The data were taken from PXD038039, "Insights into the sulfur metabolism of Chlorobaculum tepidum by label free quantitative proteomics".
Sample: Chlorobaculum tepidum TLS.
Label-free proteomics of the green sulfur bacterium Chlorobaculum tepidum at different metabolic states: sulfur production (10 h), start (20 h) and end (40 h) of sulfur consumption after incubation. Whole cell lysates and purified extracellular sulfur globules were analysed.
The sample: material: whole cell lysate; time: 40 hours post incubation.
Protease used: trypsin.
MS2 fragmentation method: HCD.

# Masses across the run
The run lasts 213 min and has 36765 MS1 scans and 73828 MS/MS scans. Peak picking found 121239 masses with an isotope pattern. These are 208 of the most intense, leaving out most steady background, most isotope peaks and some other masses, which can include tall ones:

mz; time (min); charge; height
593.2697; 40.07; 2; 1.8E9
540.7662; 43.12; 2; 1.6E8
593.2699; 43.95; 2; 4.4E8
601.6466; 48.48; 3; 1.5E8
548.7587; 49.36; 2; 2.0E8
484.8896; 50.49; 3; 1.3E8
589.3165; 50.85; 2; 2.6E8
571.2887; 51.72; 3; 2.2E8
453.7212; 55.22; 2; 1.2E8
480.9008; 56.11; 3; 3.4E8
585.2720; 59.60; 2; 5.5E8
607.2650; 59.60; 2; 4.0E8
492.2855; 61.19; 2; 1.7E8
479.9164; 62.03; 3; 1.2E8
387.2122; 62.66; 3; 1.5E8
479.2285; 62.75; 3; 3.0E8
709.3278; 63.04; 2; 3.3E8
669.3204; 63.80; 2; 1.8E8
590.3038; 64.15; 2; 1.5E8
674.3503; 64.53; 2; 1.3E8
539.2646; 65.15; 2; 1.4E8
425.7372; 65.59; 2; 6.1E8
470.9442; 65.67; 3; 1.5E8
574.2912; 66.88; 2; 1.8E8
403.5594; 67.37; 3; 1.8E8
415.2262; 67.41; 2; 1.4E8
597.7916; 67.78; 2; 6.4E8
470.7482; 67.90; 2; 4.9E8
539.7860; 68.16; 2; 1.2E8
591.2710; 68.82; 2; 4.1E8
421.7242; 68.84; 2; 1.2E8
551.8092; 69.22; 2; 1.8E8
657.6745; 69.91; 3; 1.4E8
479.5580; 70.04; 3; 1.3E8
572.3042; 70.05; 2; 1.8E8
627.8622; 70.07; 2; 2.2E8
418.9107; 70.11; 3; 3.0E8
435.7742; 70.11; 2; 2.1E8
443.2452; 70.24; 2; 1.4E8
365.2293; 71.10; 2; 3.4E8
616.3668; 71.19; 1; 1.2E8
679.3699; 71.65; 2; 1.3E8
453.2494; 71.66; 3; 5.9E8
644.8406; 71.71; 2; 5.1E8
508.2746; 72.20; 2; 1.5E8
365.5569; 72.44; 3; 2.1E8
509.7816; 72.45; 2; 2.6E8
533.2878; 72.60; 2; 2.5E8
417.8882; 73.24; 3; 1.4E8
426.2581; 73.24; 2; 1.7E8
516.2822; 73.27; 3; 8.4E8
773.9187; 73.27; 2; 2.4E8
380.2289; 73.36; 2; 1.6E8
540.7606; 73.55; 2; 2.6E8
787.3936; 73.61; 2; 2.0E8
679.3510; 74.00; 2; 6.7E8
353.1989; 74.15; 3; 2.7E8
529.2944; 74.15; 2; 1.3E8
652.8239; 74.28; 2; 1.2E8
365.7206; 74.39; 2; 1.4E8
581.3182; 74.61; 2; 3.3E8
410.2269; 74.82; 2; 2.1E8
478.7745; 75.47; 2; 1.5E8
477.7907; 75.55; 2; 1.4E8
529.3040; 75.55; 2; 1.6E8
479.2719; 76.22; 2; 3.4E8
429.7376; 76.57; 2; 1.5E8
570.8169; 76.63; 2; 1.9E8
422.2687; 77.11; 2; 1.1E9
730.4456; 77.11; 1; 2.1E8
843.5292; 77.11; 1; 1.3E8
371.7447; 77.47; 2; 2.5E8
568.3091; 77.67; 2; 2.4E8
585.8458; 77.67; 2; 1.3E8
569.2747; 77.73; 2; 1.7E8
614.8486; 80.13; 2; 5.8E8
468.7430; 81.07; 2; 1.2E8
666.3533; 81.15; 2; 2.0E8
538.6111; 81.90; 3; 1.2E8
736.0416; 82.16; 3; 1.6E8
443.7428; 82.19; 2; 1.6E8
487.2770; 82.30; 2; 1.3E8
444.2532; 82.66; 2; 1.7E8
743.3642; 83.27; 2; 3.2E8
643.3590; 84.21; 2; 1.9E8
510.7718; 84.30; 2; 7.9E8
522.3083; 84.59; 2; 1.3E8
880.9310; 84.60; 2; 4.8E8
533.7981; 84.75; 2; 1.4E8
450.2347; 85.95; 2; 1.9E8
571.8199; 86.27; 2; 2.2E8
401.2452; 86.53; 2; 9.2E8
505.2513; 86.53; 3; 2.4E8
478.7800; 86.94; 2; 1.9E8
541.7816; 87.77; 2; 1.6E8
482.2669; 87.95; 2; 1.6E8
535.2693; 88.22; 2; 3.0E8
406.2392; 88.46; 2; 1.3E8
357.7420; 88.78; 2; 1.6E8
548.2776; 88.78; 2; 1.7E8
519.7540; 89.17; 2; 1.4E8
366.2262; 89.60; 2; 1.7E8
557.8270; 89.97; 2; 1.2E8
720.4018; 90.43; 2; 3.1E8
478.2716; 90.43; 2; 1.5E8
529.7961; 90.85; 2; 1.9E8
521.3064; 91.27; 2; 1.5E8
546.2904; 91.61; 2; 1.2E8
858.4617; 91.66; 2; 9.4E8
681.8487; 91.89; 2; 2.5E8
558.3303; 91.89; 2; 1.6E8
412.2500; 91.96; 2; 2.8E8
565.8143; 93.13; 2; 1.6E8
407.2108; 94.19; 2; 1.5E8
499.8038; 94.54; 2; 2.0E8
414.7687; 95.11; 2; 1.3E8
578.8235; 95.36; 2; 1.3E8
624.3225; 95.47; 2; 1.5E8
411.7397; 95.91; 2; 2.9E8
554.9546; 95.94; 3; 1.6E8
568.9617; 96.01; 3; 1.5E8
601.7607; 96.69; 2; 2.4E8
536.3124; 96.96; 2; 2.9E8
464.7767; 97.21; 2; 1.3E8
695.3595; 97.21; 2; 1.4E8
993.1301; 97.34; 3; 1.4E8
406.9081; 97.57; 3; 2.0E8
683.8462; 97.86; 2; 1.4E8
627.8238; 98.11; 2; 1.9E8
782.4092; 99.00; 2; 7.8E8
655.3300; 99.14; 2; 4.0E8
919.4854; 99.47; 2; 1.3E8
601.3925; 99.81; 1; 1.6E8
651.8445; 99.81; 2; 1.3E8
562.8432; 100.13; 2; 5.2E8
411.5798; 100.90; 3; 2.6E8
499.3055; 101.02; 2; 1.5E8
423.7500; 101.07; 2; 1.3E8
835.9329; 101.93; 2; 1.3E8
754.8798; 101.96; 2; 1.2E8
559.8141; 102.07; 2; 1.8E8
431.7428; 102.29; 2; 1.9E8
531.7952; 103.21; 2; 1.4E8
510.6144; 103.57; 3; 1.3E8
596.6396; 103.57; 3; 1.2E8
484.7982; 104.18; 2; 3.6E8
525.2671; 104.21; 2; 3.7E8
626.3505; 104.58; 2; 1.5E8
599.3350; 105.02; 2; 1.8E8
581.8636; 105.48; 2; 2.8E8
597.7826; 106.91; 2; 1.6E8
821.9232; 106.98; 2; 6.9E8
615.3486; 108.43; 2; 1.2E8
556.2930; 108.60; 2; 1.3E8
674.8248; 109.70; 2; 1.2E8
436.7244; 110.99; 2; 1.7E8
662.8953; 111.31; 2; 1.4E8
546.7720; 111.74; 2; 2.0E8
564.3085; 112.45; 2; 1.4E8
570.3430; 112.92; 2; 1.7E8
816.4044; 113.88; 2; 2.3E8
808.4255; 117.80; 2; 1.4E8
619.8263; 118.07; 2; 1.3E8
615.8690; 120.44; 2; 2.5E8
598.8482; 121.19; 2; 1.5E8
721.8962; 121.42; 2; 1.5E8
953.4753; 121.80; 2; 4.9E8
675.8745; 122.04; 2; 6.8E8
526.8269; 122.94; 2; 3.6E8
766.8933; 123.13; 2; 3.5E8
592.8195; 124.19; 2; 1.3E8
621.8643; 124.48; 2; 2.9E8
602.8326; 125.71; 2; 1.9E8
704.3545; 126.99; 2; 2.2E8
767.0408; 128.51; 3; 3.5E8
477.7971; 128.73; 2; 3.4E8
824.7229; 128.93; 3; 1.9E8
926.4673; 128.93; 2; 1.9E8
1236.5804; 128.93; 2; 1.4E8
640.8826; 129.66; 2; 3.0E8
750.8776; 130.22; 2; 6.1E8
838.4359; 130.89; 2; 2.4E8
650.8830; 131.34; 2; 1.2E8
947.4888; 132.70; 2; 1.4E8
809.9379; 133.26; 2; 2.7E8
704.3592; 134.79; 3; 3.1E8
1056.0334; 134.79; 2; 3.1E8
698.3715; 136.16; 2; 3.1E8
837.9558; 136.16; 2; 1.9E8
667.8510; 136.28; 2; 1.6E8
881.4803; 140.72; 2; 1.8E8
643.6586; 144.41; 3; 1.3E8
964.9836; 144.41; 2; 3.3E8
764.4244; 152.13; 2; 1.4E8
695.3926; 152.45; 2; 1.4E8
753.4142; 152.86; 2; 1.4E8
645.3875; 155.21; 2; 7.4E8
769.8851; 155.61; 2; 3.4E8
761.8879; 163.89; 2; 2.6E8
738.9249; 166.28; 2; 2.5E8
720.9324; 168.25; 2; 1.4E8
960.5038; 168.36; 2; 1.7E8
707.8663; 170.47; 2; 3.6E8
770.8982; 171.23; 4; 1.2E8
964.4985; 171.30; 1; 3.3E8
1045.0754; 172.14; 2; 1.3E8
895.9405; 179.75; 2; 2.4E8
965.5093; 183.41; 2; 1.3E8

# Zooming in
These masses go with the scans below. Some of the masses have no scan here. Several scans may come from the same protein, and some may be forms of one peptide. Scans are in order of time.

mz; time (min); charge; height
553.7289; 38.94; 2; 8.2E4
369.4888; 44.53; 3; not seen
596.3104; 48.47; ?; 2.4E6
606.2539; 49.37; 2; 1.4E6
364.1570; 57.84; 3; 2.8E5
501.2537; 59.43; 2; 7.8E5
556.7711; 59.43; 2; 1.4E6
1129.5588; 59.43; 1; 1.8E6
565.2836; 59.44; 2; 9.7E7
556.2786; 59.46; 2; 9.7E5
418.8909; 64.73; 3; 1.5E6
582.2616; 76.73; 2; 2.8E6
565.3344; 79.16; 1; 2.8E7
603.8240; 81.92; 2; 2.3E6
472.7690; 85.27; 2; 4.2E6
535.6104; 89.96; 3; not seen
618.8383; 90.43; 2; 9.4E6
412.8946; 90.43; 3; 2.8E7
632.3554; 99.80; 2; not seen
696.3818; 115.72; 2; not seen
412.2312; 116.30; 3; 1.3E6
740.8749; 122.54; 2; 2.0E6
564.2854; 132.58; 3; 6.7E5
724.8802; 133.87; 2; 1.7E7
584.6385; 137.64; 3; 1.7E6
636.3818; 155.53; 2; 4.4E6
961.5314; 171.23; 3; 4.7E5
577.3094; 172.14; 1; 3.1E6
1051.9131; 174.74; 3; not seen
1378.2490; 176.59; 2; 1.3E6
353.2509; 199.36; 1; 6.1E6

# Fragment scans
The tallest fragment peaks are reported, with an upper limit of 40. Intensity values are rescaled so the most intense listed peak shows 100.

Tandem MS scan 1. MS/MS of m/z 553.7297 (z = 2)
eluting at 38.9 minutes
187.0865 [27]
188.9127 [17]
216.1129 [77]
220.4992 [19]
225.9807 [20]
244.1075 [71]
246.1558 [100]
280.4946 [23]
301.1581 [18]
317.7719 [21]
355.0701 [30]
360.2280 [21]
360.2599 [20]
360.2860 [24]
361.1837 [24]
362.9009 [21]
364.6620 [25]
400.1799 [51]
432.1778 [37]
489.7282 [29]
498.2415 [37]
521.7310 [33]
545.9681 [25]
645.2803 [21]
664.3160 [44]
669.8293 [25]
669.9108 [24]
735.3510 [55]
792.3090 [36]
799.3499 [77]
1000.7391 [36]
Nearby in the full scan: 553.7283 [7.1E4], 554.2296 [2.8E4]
Fragment matches: 246.1558 = y2 +AR, 361.1837 = y3 +D, 498.2415 = y4 +H, 645.2803 = y5 +M(+15.99), 792.3090 = y6 +M(+15.99), 432.1778 = y7^2+ +A, 244.1075 = b2 +GW, 799.3499 = y7-64, 400.1799 = y7-64^2+, 216.1129 = a2, 521.7310 = prec-64^2+
Peptide call: GWAM(+15.99)M(+15.99)HDAR
Probability correct: 99%
Source protein: Pentapeptide repeat family protein (CT2067, Q8KAT8)

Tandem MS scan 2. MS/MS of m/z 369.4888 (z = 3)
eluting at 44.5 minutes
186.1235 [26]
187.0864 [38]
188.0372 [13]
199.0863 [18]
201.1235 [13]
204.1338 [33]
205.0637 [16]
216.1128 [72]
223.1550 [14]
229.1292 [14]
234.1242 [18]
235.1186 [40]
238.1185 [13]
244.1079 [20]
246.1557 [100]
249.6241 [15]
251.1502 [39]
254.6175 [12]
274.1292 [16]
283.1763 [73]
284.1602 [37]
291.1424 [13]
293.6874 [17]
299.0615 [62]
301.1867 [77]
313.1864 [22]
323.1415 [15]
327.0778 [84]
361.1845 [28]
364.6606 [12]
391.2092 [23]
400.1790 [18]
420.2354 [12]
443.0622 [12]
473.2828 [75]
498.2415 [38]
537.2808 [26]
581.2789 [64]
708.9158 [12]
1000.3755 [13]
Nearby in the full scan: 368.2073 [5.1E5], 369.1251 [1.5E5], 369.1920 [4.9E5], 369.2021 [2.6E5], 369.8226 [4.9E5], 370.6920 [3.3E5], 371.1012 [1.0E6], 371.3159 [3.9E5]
The same neutral mass as scan 1, at another charge, but 6 min later. Shared peaks include that scan's b2, y2, y3 and y4.
Fragment matches: 246.1557 = y2 +AR, 361.1845 = y3 +D, 498.2415 = y4 +H, 249.6241 = y4^2+, 323.1415 = y5^2+ +M(+15.99), 244.1079 = b2 +GW, 229.1292 = y2-17, 581.2789 = y5-64, 291.1424 = y5-64^2+, 216.1128 = a2
Peptide call: GWAM(+15.99)M(+15.99)HDAR
Probability correct: 99%
Source protein: Pentapeptide repeat family protein (CT2067, Q8KAT8)

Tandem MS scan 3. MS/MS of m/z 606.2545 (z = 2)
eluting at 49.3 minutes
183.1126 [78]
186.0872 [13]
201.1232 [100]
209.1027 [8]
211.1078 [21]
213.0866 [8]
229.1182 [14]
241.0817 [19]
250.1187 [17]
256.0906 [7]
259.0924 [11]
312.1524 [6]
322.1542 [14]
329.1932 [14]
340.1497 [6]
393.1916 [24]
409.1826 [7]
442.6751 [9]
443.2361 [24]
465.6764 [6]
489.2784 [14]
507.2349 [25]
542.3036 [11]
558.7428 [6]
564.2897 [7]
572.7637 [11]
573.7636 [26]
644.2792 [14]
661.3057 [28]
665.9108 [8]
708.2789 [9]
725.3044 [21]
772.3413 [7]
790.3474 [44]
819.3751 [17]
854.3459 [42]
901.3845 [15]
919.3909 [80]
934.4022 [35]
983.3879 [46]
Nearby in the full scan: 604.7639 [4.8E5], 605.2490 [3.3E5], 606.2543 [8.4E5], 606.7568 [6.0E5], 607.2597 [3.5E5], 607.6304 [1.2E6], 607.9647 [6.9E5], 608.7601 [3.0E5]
Fragment matches: 322.1542 = y2 +M(+15.99)R, 393.1916 = y3 +A, 507.2349 = y4 +N, 725.3044 = y5 +W(+31.99), 854.3459 = y6 +E, 983.3879 = y7 +E, 229.1182 = b2 +EV, 329.1932 = y3-64, 443.2361 = y4-64, 661.3057 = y5-64, 708.2789 = y5-17, 790.3474 = y6-64, 919.3909 = y7-64, 211.1078 = b2-18, 340.1497 = b3-18, 201.1232 = a2
Peptide call: EVEEW(+31.99)NAM(+15.99)R
Probability correct: 90%
Source protein: Pentapeptide repeat family protein (CT2067, Q8KAT8)

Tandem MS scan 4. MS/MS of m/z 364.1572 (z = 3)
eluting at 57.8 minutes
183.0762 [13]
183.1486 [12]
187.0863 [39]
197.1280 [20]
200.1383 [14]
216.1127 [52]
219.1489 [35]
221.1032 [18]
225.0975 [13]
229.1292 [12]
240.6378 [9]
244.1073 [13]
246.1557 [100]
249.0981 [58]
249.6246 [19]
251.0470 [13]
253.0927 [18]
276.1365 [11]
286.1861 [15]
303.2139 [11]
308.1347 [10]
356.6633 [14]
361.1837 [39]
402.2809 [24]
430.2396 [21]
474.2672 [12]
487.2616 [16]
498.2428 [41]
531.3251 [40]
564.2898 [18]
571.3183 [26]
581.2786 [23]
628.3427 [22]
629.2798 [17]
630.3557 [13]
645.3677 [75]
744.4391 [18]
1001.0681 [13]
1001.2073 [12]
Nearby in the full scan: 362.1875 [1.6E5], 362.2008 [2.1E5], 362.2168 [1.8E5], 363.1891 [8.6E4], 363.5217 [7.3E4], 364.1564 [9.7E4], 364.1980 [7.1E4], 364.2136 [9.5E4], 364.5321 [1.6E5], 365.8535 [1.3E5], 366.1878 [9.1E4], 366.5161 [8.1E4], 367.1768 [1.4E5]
Against scan 2, this peptide measures about 15.99 Da lighter. Recurring here: that scan's b2, y2, y3, y4 and y4^2+.
Fragment matches: 246.1557 = y2 +AR, 361.1837 = y3 +D, 498.2428 = y4 +H, 249.6246 = y4^2+, 629.2798 = y5 +M, 244.1073 = b2 +GW, 229.1292 = y2-17, 216.1127 = a2
Peptide call: GWAM(+15.99)MHDAR
Probability correct: 95%
Close rivals: GWAMM(+15.99)HDAR 5%
Localization is not certain.
Source protein: Pentapeptide repeat family protein (CT2067, Q8KAT8)
Probably mixed in: EAFVNEVKR (3+), giving 303.2139 = y2, 402.2809 = y3, 531.3251 = y4, 645.3677 = y5, 744.4391 = y6

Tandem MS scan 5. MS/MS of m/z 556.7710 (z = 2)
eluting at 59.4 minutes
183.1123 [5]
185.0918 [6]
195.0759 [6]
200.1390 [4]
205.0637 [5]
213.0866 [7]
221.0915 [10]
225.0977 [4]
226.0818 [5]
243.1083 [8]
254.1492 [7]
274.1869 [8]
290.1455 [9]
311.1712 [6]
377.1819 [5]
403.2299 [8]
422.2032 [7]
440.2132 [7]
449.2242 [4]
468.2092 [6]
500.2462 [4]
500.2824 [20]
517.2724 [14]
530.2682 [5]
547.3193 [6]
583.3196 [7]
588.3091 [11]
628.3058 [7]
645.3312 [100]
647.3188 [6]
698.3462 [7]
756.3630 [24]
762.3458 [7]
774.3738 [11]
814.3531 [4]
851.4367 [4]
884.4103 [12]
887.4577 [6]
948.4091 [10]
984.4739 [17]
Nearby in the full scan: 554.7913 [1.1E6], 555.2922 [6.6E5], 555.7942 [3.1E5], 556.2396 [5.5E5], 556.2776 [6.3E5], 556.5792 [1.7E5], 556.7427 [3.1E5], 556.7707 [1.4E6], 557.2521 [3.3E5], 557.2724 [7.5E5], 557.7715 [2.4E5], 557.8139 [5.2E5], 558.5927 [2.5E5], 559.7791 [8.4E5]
Fragment matches: 290.1455 = y2 +DR, 403.2299 = y3 +L, 517.2724 = y4 +N, 588.3091 = y5 +A, 645.3312 = y6 +G, 774.3738 = y7 +E, 887.4577 = y8 +L, 984.4739 = y9 +N(-17.03), 226.0818 = b3 +GAN(-17.03), 468.2092 = b5 +LE, 500.2462 = y4-17, 628.3058 = y6-17, 756.3630 = y7-18, 440.2132 = a5, 243.1083 = int. GAN
Peptide call: GAN(-17.03)LEGANLDR
Probability correct: 75%
Source protein: Pentapeptide repeat family protein (CT2067, Q8KAT8), if the peptide is right

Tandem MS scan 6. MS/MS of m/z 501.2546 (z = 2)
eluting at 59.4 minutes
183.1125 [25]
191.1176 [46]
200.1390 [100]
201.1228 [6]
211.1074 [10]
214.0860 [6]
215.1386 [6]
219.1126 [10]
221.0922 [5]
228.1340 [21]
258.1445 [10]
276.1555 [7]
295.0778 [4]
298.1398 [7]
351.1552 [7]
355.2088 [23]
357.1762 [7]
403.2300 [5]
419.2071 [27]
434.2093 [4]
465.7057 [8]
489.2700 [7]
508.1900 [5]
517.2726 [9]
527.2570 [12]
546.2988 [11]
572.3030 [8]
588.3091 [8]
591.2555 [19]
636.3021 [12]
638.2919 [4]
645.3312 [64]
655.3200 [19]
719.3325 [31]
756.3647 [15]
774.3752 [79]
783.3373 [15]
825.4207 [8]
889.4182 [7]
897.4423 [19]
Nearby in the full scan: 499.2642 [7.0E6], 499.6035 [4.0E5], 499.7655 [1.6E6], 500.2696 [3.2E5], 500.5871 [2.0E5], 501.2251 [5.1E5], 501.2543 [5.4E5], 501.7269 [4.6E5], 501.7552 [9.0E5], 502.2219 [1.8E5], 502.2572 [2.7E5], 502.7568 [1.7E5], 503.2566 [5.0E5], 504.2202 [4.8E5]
Fragment matches: 403.2300 = y3 +LDR, 517.2726 = y4 +N, 588.3091 = y5 +A, 645.3312 = y6 +G, 774.3752 = y7 +E, 228.1340 = b2 +NL, 357.1762 = b3 +E, 756.3647 = y7-18, 211.1074 = b2-17, 200.1390 = a2
Peptide call: NLEGANLDR
Probability correct: 99%
Source protein: Pentapeptide repeat family protein (CT2067, Q8KAT8)

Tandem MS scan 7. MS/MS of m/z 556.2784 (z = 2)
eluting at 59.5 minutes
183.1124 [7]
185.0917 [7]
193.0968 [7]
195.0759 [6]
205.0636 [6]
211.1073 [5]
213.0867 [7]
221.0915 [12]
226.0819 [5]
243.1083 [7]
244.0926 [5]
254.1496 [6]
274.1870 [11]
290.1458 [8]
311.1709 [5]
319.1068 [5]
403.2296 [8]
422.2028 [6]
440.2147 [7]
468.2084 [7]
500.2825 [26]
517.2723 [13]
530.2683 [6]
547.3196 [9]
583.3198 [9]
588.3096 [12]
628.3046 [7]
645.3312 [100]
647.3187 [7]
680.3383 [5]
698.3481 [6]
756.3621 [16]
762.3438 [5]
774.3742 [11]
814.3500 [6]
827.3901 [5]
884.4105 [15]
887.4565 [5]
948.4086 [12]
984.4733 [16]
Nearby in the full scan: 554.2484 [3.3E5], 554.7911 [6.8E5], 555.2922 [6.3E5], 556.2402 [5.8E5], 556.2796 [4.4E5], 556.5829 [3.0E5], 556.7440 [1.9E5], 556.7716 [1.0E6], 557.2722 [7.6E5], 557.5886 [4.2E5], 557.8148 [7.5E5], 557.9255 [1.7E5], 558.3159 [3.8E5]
Compared with scan 6, the neutral mass is about 110.05 Da heavier. The two peak together, so the shorter may have broken off the longer in the ion source. Recurring here: that scan's y3, y4, y5 and y6.
Fragment matches: 290.1458 = y2 +DR, 403.2296 = y3 +L, 517.2723 = y4 +N, 588.3096 = y5 +A, 645.3312 = y6 +G, 756.3621 = y7 +E(-18.01), 243.1083 = b3 +GAN, 628.3046 = y6-17, 226.0819 = b3-17
Peptide call: GANLE(-18.01)GANLDR
Probability correct: 65%
Source protein: Pentapeptide repeat family protein (CT2067, Q8KAT8), if the peptide is right

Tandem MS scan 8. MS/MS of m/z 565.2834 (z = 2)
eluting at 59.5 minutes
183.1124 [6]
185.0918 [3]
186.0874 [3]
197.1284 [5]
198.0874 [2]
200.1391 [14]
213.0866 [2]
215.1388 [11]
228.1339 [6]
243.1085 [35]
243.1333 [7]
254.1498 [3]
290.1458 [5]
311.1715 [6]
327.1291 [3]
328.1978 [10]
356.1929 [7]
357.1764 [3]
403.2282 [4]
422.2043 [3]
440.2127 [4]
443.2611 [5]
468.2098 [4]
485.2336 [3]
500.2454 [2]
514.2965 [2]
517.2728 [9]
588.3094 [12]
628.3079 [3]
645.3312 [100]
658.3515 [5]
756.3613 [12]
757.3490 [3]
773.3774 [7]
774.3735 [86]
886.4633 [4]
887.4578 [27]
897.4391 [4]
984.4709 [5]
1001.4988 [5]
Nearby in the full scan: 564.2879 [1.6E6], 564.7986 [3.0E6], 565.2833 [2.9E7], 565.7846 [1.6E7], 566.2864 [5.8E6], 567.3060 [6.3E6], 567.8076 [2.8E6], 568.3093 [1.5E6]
Relative to scan 6, the neutral mass is about 128.06 Da heavier. The two peak together, so the shorter may have broken off the longer in the ion source. Shared peaks include that scan's y3, y4, y5, y6 and y7. Moved by the same mass: scan 6's b2 to 356.1929 (b4 here), b3 to 485.2336 (b5 here).
Fragment matches: 290.1458 = y2 +DR, 403.2282 = y3 +L, 517.2728 = y4 +N, 588.3094 = y5 +A, 645.3312 = y6 +G, 774.3735 = y7 +E, 887.4578 = y8 +L, 1001.4988 = y9 +N, 243.1085 = b3 +GAN, 356.1929 = b4 +L, 485.2336 = b5 +E, 500.2454 = y4-17, 628.3079 = y6-17, 756.3613 = y7-18, 757.3490 = y7-17, 984.4709 = y9-17, 468.2098 = b5-17, 328.1978 = a4, 186.0874 = int. AN, 200.1391 = int. NL-28, 228.1339 = int. NL, 357.1764 = int. NLE
Peptide call: GANLEGANLDR
Probability correct: 99%
Source protein: Pentapeptide repeat family protein (CT2067, Q8KAT8)
Probably mixed in: EILDGSAPQAK (2+), giving 243.1333 = b2, 443.2611 = y4, 514.2965 = y5, 658.3515 = y7, 773.3774 = y8, 886.4633 = y9

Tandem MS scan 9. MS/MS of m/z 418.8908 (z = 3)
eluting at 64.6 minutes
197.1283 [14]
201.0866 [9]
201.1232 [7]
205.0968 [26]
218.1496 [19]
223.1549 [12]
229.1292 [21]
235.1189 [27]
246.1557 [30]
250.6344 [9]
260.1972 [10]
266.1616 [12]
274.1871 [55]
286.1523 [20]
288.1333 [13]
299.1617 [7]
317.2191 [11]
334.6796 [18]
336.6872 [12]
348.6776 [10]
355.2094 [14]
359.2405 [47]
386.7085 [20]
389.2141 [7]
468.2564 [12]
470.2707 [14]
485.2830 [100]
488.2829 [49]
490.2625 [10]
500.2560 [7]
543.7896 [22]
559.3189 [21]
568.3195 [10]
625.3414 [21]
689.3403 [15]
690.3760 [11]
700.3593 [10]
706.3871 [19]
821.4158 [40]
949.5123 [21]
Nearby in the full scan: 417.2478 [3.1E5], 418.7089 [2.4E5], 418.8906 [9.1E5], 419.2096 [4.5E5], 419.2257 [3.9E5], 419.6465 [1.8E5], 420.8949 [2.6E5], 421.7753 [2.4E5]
Fragment matches: 246.1557 = y2 +AR, 359.2405 = y3 +I, 488.2829 = y4 +E, 559.3189 = y5 +A, 706.3871 = y6 +F, 821.4158 = y7 +D, 949.5123 = y8 +K, 543.7896 = y9^2+ +H, 348.6776 = b6^2+, 229.1292 = y2-17, 470.2707 = y4-18
Peptide call: APHKDFAEIAR
Probability correct: 99%
Source protein: GTP pyrophosphokinase (relA, Q8KC80)

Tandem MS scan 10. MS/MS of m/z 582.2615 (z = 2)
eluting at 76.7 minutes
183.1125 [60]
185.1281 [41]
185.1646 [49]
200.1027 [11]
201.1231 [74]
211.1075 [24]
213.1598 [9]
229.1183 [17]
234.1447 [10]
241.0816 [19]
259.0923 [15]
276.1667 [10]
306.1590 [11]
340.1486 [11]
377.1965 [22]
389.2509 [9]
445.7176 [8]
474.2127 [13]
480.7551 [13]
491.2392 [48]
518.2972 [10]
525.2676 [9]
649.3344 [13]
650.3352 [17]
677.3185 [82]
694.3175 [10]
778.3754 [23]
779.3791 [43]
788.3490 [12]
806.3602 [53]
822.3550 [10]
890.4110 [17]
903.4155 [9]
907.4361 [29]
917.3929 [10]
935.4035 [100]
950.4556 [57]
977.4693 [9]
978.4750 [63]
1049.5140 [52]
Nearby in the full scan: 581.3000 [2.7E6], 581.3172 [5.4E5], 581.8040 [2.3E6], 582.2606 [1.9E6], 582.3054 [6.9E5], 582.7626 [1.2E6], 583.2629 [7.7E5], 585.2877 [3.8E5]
Relative to scan 3, the neutral mass is about 47.99 Da lighter. The peaks in common include scan 3's b2. Shifted by that mass: that scan's y5 to 677.3185, y6 to 806.3602, y7 to 935.4035.
Fragment matches: 306.1590 = y2 +MR, 377.1965 = y3 +A, 491.2392 = y4 +N, 677.3185 = y5 +W, 806.3602 = y6 +E, 935.4035 = y7 +E, 229.1183 = b2 +EV, 474.2127 = y4-17, 788.3490 = y6-18, 917.3929 = y7-18, 211.1075 = b2-18, 340.1486 = b3-18, 201.1231 = a2, 241.0816 = int. EE-18, 259.0923 = int. EE
Peptide call: EVEEWNAMR
Probability correct: 99%
Source protein: Pentapeptide repeat family protein (CT2067, Q8KAT8)
Probably mixed in: IAAQEMELTR (2+), giving 185.1281 = b2, 276.1667 = y2, 389.2509 = y3, 649.3344 = y5, 778.3754 = y6, 977.4693 = y8

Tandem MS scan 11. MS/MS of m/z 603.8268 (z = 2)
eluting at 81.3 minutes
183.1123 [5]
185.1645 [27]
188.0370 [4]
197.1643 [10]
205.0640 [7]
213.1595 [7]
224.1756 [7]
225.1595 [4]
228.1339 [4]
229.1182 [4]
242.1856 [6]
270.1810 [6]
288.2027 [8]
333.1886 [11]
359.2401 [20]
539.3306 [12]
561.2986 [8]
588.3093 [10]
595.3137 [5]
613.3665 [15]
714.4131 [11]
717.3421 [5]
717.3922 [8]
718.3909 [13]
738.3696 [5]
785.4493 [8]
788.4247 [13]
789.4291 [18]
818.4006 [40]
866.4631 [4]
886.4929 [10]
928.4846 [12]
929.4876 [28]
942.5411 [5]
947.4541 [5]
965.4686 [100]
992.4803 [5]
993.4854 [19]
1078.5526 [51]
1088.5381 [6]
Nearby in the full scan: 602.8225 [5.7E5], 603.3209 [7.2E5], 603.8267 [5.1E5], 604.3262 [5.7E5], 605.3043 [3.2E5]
Fragment matches: 288.2027 = y2 +IR, 359.2401 = y3 +A, 588.3093 = y5 +ND, 818.4006 = y7 +TE, 965.4686 = y8 +F, 1078.5526 = y9 +L, 242.1856 = b2 +KL, 947.4541 = y8-18, 224.1756 = b2-18, 225.1595 = b2-17, 595.3137 = prec-17^2+
Peptide call: KLFTENDAIR
Probability correct: 99%
Source protein: GTP pyrophosphokinase (relA, Q8KC80)
Probably mixed in: VIGM(+15.99)AGVLDSAR (2+), giving 213.1595 = b2, 270.1810 = b3, 333.1886 = y3, 561.2986 = y5, 717.3922 = y7, 788.4247 = y8, 992.4803 = y10

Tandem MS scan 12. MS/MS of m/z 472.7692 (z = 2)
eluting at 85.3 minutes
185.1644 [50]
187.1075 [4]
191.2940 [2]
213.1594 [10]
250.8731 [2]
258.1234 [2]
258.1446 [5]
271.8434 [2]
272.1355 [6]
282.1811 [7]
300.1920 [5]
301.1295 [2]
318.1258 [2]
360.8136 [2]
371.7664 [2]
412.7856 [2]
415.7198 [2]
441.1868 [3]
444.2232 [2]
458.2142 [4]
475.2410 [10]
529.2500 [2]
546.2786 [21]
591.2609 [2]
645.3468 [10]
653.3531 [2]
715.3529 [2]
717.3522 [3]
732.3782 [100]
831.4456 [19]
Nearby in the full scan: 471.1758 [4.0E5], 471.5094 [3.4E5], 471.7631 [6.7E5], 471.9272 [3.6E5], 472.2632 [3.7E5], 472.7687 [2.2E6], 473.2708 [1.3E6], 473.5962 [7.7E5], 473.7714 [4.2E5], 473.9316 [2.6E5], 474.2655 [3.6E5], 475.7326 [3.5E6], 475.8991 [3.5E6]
Fragment matches: 475.2410 = y3 +WNR, 546.2786 = y4 +A, 645.3468 = y5 +V, 732.3782 = y6 +S, 831.4456 = y7 +V, 213.1594 = b2 +IV, 300.1920 = b3 +S, 272.1355 = y2-17, 458.2142 = y3-17, 529.2500 = y4-17, 715.3529 = y6-17, 282.1811 = b3-18, 185.1644 = a2, 187.1075 = int. VS, 258.1234 = int. AW, 258.1446 = int. SVA, 301.1295 = int. WN, 444.2232 = int. SVAW
Peptide call: IVSVAWNR
Probability correct: 99%
Source protein: GTP pyrophosphokinase (relA, Q8KC80)

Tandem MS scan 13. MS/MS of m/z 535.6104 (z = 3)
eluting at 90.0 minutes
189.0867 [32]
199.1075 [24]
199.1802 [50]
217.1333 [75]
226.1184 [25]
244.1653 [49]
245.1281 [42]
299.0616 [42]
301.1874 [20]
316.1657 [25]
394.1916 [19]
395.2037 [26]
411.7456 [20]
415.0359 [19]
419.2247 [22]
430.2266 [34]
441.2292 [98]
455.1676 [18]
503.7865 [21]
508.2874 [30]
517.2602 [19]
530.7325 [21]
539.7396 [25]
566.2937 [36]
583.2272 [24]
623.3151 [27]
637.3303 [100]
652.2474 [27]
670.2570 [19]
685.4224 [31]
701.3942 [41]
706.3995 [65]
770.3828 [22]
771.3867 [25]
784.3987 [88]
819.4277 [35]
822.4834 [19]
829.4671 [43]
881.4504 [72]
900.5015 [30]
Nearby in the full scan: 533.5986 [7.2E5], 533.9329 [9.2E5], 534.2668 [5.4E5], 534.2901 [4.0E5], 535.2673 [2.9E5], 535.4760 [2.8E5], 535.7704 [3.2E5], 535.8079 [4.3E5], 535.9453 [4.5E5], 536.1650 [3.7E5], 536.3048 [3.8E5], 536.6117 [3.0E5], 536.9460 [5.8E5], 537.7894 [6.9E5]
Fragment matches: 244.1653 = y2 +PK, 301.1874 = y3 +G, 685.4224 = y7, 822.4834 = y8 +H, 411.7456 = y8^2+, 455.1676 = b4, 583.2272 = b5 +Q, 670.2570 = b6 +S, 539.7396 = b10^2+, 652.2474 = b6-18, 530.7325 = b10-18^2+
Peptide call: HN(-17.03)GYQSLHSAIIGPK
Probability correct: 65%
Source protein: GTP pyrophosphokinase (relA, Q8KC80), if the peptide is right

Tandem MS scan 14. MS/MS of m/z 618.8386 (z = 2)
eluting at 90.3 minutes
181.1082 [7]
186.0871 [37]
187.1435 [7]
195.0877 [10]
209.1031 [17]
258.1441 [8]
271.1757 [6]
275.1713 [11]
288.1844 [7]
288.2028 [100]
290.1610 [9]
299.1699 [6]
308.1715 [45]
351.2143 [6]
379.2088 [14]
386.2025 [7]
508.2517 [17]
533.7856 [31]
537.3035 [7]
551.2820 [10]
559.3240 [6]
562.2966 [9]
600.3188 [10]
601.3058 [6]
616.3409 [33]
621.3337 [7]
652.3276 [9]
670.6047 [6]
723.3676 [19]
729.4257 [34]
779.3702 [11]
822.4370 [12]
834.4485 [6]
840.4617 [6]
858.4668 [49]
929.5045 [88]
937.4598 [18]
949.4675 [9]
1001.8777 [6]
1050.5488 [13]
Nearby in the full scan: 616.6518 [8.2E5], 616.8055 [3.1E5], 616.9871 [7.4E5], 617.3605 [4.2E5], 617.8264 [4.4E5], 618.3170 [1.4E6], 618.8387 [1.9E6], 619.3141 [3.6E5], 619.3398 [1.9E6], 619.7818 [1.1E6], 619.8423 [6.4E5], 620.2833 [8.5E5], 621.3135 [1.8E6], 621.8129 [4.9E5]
Fragment matches: 288.2028 = y2 +LR, 559.3240 = y5 +GVD, 616.3409 = y6 +G, 729.4257 = y7 +L, 858.4668 = y8 +E, 929.5045 = y9 +A, 533.7856 = y10^2+ +H, 562.2966 = y11^2+ +G, 308.1715 = b3 +LGH, 379.2088 = b4 +A, 508.2517 = b5 +E, 621.3337 = b6 +L, 834.4485 = b9 +GGV, 949.4675 = b10 +D, 271.1757 = y2-17, 386.2025 = y3-17, 840.4617 = y8-18, 290.1610 = b3-18, 351.2143 = a4, 181.1082 = int. HA-28, 195.0877 = int. GH, 209.1031 = int. HA
Peptide call: LGHAELGGVDLR
Probability correct: 99%
Source protein: Pentapeptide repeat family protein (CT2067, Q8KAT8)
Probably mixed in: GQLDVATFEQK (2+), giving 186.0871 = b2, 275.1713 = y2, 299.1699 = b3, 551.2820 = y4, 652.3276 = y5, 723.3676 = y6, 822.4370 = y7, 937.4598 = y8, 1050.5488 = y9

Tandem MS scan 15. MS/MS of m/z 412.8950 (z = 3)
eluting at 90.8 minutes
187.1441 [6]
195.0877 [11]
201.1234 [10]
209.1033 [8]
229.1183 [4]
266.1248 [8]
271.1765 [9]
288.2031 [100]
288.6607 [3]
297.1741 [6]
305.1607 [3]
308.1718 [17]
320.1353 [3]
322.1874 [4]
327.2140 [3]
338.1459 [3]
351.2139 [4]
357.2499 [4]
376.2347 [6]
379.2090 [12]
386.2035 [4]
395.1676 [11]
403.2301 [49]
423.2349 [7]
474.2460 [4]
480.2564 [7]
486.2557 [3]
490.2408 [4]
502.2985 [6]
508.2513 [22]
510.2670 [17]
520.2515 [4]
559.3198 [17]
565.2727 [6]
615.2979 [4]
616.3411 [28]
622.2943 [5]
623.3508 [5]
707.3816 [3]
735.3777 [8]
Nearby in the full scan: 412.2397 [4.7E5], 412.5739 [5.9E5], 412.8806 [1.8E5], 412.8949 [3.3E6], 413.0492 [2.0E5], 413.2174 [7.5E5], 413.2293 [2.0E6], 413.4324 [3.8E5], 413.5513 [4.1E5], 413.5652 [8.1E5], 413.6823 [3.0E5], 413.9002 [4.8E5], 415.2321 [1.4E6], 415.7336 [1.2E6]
The same neutral mass as scan 14, in a different charge state. Shared peaks include that scan's b3, b4, b5, y2, y5 and y6.
Fragment matches: 288.2031 = y2 +LR, 403.2301 = y3 +D, 502.2985 = y4 +V, 559.3198 = y5 +G, 616.3411 = y6 +G, 308.1718 = b3 +LGH, 379.2090 = b4 +A, 508.2513 = b5 +E, 735.3777 = b8 +LGG, 271.1765 = y2-17, 386.2035 = y3-17, 490.2408 = b5-18, 351.2139 = a4, 480.2564 = a5, 707.3816 = a8, 195.0877 = int. GH, 201.1234 = int. DL-28, 209.1033 = int. HA, 229.1183 = int. DL, 266.1248 = int. GHA, 320.1353 = int. HAE-18, 338.1459 = int. HAE, 395.1676 = int. GHAE
Peptide call: LGHAELGGVDLR
Probability correct: 99%
Source protein: Pentapeptide repeat family protein (CT2067, Q8KAT8)

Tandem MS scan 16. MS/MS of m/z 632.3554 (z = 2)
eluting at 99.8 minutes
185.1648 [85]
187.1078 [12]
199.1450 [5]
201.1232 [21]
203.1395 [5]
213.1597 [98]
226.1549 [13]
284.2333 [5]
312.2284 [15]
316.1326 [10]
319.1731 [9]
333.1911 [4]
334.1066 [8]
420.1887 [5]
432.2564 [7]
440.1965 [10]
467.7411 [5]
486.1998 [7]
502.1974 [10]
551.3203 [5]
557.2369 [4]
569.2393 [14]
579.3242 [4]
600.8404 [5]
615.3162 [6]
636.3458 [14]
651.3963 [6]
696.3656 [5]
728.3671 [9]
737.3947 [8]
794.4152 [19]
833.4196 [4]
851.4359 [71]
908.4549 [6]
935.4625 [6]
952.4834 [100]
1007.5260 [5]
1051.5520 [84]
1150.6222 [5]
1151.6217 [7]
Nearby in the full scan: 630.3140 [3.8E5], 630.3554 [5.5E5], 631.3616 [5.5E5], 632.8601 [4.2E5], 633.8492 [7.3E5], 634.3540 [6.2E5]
Fragment matches: 319.1731 = y3 +GSR, 432.2564 = y4 +I, 579.3242 = y5 +F, 636.3458 = y6 +G, 737.3947 = y7 +T, 794.4152 = y8 +G, 851.4359 = y9 +G, 952.4834 = y10 +T, 1051.5520 = y11 +V, 1150.6222 = y12 +V, 213.1597 = b2 +IV, 312.2284 = b3 +V, 833.4196 = y9-18, 935.4625 = y10-17, 467.7411 = y10-18^2+, 185.1648 = a2, 284.2333 = a3, 199.1450 = int. VV, 201.1232 = int. VT, 1151.6217 = y12 isotope
Peptide call: IVVTGGTGFIGSR
Probability correct: 99%
Source protein: 3-beta hydroxysteroid dehydrogenase/isomerase family protein (CT1037, Q8KDL0)

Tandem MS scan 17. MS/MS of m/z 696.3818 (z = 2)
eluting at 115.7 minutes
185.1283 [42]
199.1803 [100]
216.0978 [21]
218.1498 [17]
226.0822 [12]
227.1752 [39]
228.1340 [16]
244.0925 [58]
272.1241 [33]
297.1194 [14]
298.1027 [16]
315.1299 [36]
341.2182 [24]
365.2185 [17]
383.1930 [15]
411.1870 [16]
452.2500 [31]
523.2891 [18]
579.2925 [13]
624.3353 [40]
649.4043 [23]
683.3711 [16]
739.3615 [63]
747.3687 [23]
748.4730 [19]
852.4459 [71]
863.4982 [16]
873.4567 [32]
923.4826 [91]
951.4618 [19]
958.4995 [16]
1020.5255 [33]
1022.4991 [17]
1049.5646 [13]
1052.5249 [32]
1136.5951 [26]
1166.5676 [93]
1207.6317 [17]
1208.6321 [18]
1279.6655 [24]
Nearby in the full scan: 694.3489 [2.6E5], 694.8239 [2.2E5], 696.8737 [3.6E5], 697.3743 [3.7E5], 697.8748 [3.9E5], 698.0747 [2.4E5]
Fragment matches: 649.4043 = y5, 748.4730 = y6 +V, 863.4982 = y7 +D, 1049.5646 = y9 +GE, 1136.5951 = y10 +S, 1207.6317 = y11 +A, 185.1283 = b2 +LA, 1208.6321 = y11 isotope
Peptide call: LAASGEDVYVLVR
Probability correct: 90%
Source protein: 3-beta hydroxysteroid dehydrogenase/isomerase family protein (CT1037, Q8KDL0)
Probably mixed in: LLNEALDTASFAK (2+), giving 218.1498 = y2, 227.1752 = b2, 341.2182 = b3, 365.2185 = y3, 452.2500 = y4, 523.2891 = y5, 624.3353 = y6, 739.3615 = y7, 852.4459 = y8, 923.4826 = y9, 1052.5249 = y10, 1166.5676 = y11

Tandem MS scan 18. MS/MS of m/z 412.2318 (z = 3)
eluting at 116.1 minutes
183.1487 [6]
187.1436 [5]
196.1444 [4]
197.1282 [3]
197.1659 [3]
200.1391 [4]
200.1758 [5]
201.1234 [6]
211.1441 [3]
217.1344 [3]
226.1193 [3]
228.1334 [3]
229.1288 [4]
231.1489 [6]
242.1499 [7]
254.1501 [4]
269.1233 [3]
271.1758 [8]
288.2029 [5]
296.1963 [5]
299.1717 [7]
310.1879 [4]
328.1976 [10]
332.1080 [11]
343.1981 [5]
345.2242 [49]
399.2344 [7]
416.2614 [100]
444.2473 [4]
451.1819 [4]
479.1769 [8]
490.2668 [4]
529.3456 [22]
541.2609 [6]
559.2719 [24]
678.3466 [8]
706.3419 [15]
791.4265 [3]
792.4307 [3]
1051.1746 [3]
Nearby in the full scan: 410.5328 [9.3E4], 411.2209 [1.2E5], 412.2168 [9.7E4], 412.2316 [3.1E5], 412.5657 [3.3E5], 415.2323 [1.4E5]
Fragment matches: 288.2029 = y2 +IR, 345.2242 = y3 +G, 416.2614 = y4 +A, 529.3456 = y5 +L, 343.1981 = b3 +KVD, 444.2473 = b4 +T, 559.2719 = b5 +D, 706.3419 = b6 +F, 271.1758 = y2-17, 328.1976 = y3-17, 399.2344 = y4-17, 211.1441 = b2-17, 541.2609 = b5-18, 200.1758 = a2, 678.3466 = a6, 242.1499 = int. LAG, 332.1080 = int. DTD, 479.1769 = int. DTDF
Peptide call: KVDTDFLAGIR
Probability correct: 99%
Source protein: GTP pyrophosphokinase (relA, Q8KC80)

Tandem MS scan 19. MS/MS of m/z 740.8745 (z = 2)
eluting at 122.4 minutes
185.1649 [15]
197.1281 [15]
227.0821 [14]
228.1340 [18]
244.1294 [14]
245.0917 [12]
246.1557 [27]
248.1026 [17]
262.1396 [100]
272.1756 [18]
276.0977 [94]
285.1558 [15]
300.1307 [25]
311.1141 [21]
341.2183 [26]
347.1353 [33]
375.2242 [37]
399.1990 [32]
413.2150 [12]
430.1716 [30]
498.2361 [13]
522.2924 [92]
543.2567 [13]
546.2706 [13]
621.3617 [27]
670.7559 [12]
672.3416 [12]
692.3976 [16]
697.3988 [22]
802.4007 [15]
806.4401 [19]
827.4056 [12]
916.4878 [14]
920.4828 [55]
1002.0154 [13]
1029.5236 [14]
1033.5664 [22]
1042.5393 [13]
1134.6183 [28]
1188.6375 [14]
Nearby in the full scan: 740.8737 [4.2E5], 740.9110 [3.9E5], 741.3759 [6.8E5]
Fragment matches: 262.1396 = y2 +DK, 375.2242 = y3 +I, 522.2924 = y4 +F, 621.3617 = y5 +V, 692.3976 = y6 +A, 806.4401 = y7 +N, 920.4828 = y8 +N, 1033.5664 = y9 +L, 1134.6183 = y10 +T, 276.0977 = b2 +GW(+31.99), 347.1353 = b3 +A, 244.1294 = y2-18, 430.1716 = b4-18, 543.2567 = b5-18, 248.1026 = a2, 228.1340 = int. LN, 285.1558 = int. NAV, 300.1307 = int. NNA, 399.1990 = int. NNAV, 413.2150 = int. LNNA
Peptide call: GW(+31.99)ATLNNAVFIDK
Probability correct: 90%
Source protein: Pentapeptide repeat family protein (CT2067, Q8KAT8)

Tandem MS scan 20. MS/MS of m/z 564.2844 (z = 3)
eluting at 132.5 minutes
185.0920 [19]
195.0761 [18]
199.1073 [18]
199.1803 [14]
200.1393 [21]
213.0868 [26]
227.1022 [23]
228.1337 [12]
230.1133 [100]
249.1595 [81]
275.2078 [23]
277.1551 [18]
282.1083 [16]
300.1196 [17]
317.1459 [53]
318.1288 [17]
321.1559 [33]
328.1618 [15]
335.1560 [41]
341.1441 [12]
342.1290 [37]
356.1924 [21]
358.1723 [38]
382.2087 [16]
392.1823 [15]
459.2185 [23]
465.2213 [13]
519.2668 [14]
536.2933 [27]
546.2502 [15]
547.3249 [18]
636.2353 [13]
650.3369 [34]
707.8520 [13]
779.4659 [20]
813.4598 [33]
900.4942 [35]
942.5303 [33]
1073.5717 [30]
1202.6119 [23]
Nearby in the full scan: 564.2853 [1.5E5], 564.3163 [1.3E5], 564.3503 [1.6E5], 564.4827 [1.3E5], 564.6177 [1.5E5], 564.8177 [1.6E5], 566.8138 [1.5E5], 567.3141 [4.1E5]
Fragment matches: 275.2078 = y2 +KK, 779.4659 = y6, 942.5303 = y7 +Y, 1073.5717 = y8 +M, 1202.6119 = y9 +E, 650.3369 = y10^2+ +P, 707.8520 = y11^2+ +D, 277.1551 = b2 +YI, 392.1823 = b3 +D, 249.1595 = a2, 342.1290 = int. DPE, 636.2353 = int. PEMYD
Peptide call: YIDPEMYDYLLKK
Probability correct: 99%
Source protein: GTP pyrophosphokinase (relA, Q8KC80)

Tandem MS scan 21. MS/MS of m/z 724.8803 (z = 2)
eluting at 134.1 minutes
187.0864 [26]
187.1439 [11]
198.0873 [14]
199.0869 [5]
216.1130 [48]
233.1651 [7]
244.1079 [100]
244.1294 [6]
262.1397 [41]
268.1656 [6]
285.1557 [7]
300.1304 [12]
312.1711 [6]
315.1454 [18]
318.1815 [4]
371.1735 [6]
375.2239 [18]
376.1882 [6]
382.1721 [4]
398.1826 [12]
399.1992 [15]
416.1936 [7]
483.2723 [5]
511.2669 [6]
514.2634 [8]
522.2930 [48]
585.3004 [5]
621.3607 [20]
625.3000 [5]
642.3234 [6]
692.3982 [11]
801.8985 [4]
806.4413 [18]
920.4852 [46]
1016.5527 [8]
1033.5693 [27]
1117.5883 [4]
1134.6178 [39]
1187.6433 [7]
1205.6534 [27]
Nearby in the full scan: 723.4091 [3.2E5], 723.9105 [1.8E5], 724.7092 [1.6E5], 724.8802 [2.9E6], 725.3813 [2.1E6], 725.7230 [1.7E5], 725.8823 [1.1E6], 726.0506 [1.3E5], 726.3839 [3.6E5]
Against scan 19, the neutral mass is about 31.99 Da lighter. The peaks in common include that scan's y3, y4, y5, y6, y7, y8, y9 and y10. Shifted by that mass: that scan's b2 to 244.1079, b3 to 315.1454.
Fragment matches: 262.1397 = y2 +DK, 375.2239 = y3 +I, 522.2930 = y4 +F, 621.3607 = y5 +V, 692.3982 = y6 +A, 806.4413 = y7 +N, 920.4852 = y8 +N, 1033.5693 = y9 +L, 1134.6178 = y10 +T, 1205.6534 = y11 +A, 244.1079 = b2 +GW, 315.1454 = b3 +A, 416.1936 = b4 +T, 244.1294 = y2-18, 1117.5883 = y10-17, 398.1826 = b4-18, 511.2669 = b5-18, 216.1130 = a2, 285.1557 = int. NAV, 300.1304 = int. NNA, 318.1815 = int. AVF, 376.1882 = int. FID, 399.1992 = int. NNAV
Peptide call: GWATLNNAVFIDK
Probability correct: 99%
Source protein: Pentapeptide repeat family protein (CT2067, Q8KAT8)

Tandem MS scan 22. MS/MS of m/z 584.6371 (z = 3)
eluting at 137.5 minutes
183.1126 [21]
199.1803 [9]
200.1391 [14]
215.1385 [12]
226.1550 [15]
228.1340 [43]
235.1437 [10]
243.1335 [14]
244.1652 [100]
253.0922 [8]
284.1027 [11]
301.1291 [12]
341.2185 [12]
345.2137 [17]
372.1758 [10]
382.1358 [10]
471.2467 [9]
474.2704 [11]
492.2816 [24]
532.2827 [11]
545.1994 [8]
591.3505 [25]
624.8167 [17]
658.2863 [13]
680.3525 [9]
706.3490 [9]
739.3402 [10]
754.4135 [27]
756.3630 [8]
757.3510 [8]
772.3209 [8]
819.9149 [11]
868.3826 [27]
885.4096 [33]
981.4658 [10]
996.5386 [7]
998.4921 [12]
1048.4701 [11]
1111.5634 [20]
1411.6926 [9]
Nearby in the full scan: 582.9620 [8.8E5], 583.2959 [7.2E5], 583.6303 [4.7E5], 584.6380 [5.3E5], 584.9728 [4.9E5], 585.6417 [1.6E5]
Fragment matches: 244.1652 = y2 +PK, 345.2137 = y3 +T, 492.2816 = y4 +F, 591.3505 = y5 +V, 754.4135 = y6 +Y, 996.5386 = y8 +EI, 1111.5634 = y9 +D, 624.8167 = y10^2+ +H, 1411.6926 = y11 +Y, 706.3490 = y11^2+, 819.9149 = y13^2+ +NL, 228.1340 = b2 +LN, 341.2185 = b3 +L, 756.3630 = b6 +YHD, 885.4096 = b7 +E, 998.4921 = b8 +I, 226.1550 = y2-18, 474.2704 = y4-18, 739.3402 = b6-17, 868.3826 = b7-17, 981.4658 = b8-17, 200.1391 = a2, 215.1385 = int. EI-28, 243.1335 = int. EI, 253.0922 = int. HD, 301.1291 = int. YH, 382.1358 = int. HDE, 545.1994 = int. YHDE
Peptide call: LNLYHDEIYVFTPK
Probability correct: 99%
Source protein: GTP pyrophosphokinase (relA, Q8KC80)

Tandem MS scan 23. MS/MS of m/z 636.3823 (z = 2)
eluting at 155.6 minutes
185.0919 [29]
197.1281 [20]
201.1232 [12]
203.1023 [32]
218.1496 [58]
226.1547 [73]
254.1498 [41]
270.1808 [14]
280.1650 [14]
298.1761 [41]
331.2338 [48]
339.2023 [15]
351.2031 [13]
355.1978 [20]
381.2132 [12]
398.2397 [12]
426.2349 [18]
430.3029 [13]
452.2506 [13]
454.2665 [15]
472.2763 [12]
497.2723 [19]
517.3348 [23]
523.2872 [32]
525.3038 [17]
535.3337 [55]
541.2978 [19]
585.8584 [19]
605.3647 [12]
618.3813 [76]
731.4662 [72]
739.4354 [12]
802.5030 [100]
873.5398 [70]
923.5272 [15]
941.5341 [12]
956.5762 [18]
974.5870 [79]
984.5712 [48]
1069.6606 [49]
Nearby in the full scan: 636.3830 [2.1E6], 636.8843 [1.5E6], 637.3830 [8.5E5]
Fragment matches: nothing assigned
Peptide call: no peptide assigned

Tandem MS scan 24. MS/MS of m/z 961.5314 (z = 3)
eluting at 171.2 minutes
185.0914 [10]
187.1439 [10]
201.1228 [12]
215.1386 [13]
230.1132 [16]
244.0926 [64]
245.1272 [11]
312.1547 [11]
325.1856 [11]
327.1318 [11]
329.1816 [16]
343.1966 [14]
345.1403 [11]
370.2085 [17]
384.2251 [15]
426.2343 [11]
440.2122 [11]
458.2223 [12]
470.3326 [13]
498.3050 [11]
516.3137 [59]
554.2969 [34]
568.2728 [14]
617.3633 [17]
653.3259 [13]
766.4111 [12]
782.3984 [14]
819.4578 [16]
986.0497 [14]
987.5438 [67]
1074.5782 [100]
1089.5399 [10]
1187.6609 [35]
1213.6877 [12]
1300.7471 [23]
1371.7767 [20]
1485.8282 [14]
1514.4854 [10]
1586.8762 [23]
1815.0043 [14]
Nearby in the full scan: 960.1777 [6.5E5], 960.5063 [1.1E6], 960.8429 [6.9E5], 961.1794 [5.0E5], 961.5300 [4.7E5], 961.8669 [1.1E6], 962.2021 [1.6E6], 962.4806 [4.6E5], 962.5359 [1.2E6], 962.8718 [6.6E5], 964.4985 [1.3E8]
Fragment matches: 516.3137 = y5, 617.3633 = y6 +T, 819.4578 = y8 +TT, 987.5438 = y10 +PA, 1074.5782 = y11 +S, 1187.6609 = y12 +I, 1300.7471 = y13 +L, 1371.7767 = y14 +A, 1485.8282 = y15 +N, 1586.8762 = y16 +T, 244.0926 = b3 +GAD, 458.2223 = b5 +LT, 498.3050 = y5-18, 440.2122 = b5-18, 568.2728 = b7-18, 782.3984 = b9-18, 185.0914 = int. SP, 187.1439 = int. LT-28, 201.1228 = int. IS, 215.1386 = int. LT, 230.1132 = int. TGA, 329.1816 = int. NLT, 343.1966 = int. LTGA, 370.2085 = int. PSGK, 384.2251 = int. IGVN
Peptide call: GADLTGATLIGVNLTNALISPATTTPSGKK
Probability correct: 85%
Source protein: Pentapeptide repeat family protein (CT2067, Q8KAT8)

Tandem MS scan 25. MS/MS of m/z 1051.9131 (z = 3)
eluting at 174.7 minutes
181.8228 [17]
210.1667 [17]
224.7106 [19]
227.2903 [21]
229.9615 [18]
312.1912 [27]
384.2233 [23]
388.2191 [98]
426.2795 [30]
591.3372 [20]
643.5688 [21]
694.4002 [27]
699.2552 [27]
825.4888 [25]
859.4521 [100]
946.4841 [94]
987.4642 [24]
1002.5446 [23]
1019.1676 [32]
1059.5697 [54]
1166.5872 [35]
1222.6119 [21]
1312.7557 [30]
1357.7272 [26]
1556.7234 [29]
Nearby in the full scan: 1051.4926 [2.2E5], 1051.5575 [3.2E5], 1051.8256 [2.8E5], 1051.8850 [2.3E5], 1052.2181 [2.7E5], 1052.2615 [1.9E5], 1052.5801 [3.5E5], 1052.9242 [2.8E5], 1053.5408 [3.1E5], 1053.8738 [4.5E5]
Fragment matches: 388.2191 = y4, 859.4521 = y9, 946.4841 = y10 +S, 1059.5697 = y11 +I, 1357.7272 = y14 +NAL, 1312.7557 = b14, 384.2233 = int. IGVN
Peptide call: ASLKGADLTGATLIGVNLTNALISPATTTPSGK
Probability correct: 60%
Source protein: Pentapeptide repeat family protein (CT2067, Q8KAT8), if the peptide is right

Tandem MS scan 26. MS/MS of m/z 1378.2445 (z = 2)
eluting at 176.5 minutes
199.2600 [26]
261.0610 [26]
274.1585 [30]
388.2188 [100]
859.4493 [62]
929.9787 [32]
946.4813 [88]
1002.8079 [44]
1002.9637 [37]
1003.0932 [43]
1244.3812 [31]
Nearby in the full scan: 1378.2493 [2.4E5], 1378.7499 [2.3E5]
Fragment matches: 388.2188 = y4, 859.4493 = y9, 946.4813 = y10 +S
Peptide call: GADLTGATLIGVNLTNALISPATTTPSGK isolated at M+1
Probability correct: 35%
Close rivals: GADLTGATLIGVN(+0.98)LTNALISPATTTPSGK 15%; GADLTGATLIGVNLTN(+0.98)ALISPATTTPSGK 10%
Either deamidation, or the instrument picked a heavier isotope.
Source protein: Pentapeptide repeat family protein (CT2067, Q8KAT8), if the peptide is right

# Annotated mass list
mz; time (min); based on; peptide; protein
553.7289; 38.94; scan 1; GWAM(+15.99)M(+15.99)HDAR; Pentapeptide repeat family protein (Q8KAT8)
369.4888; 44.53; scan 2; GWAM(+15.99)M(+15.99)HDAR; Pentapeptide repeat family protein (Q8KAT8)
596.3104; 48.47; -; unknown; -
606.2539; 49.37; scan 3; EVEEW(+31.99)NAM(+15.99)R; Pentapeptide repeat family protein (Q8KAT8)
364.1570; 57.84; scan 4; GWAM(+15.99)MHDAR (site uncertain); Pentapeptide repeat family protein (Q8KAT8)
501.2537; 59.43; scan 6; NLEGANLDR; Pentapeptide repeat family protein (Q8KAT8)
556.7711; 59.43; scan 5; GAN(-17.03)LEGANLDR (uncertain); Pentapeptide repeat family protein (Q8KAT8), if the peptide is right
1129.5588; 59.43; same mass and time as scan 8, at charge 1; GANLEGANLDR; Pentapeptide repeat family protein (Q8KAT8)
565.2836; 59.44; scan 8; GANLEGANLDR; Pentapeptide repeat family protein (Q8KAT8)
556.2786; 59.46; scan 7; GANLE(-18.01)GANLDR (uncertain); Pentapeptide repeat family protein (Q8KAT8), if the peptide is right
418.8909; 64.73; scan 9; APHKDFAEIAR; relA
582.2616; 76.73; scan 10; EVEEWNAMR; Pentapeptide repeat family protein (Q8KAT8)
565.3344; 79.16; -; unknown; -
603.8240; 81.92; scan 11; KLFTENDAIR; relA
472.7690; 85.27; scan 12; IVSVAWNR; relA
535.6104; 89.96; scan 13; HN(-17.03)GYQSLHSAIIGPK (uncertain); relA, if the peptide is right
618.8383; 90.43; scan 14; LGHAELGGVDLR; Pentapeptide repeat family protein (Q8KAT8)
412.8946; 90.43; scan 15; LGHAELGGVDLR; Pentapeptide repeat family protein (Q8KAT8)
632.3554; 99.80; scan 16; IVVTGGTGFIGSR; 3-beta hydroxysteroid dehydrogenase/isomerase family protein (Q8KDL0)
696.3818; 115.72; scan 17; LAASGEDVYVLVR; 3-beta hydroxysteroid dehydrogenase/isomerase family protein (Q8KDL0)
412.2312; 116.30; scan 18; KVDTDFLAGIR; relA
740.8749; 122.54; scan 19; GW(+31.99)ATLNNAVFIDK; Pentapeptide repeat family protein (Q8KAT8)
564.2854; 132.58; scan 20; YIDPEMYDYLLKK; relA
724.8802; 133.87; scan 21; GWATLNNAVFIDK; Pentapeptide repeat family protein (Q8KAT8)
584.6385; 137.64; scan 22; LNLYHDEIYVFTPK; relA
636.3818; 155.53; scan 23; unknown; -
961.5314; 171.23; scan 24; GADLTGATLIGVNLTNALISPATTTPSGKK; Pentapeptide repeat family protein (Q8KAT8)
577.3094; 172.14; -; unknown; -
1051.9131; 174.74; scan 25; ASLKGADLTGATLIGVNLTNALISPATTTPSGK (uncertain); Pentapeptide repeat family protein (Q8KAT8), if the peptide is right
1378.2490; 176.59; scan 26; GADLTGATLIGVNLTNALISPATTTPSGK isolated at M+1 (only a guess); Pentapeptide repeat family protein (Q8KAT8), if the peptide is right
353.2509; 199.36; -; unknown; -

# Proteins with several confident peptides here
- Scans 1, 2, 3, 4, 6, 8, 10, 14, 15, 19, 21 and 24: 7 peptides of Pentapeptide repeat family protein (CT2067, Q8KAT8). These scans cover residues 206-214, 259-267, 282-293, 334-344, 394-423 and 427-439 of its 439 residues. Scans 5, 7, 25 and 26 may belong here too.
- Scans 9, 11, 12, 18, 20 and 22: 6 peptides of GTP pyrophosphokinase (relA, Q8KC80). These scans cover residues 198-210, 389-402, 506-515, 564-574 and 642-660 of its 731 residues. Scan 13 may belong here too.
- Scans 16 and 17: 2 peptides of 3-beta hydroxysteroid dehydrogenase/isomerase family protein (CT1037, Q8KDL0). These scans cover residues 5-17 and 22-34 of its 331 residues.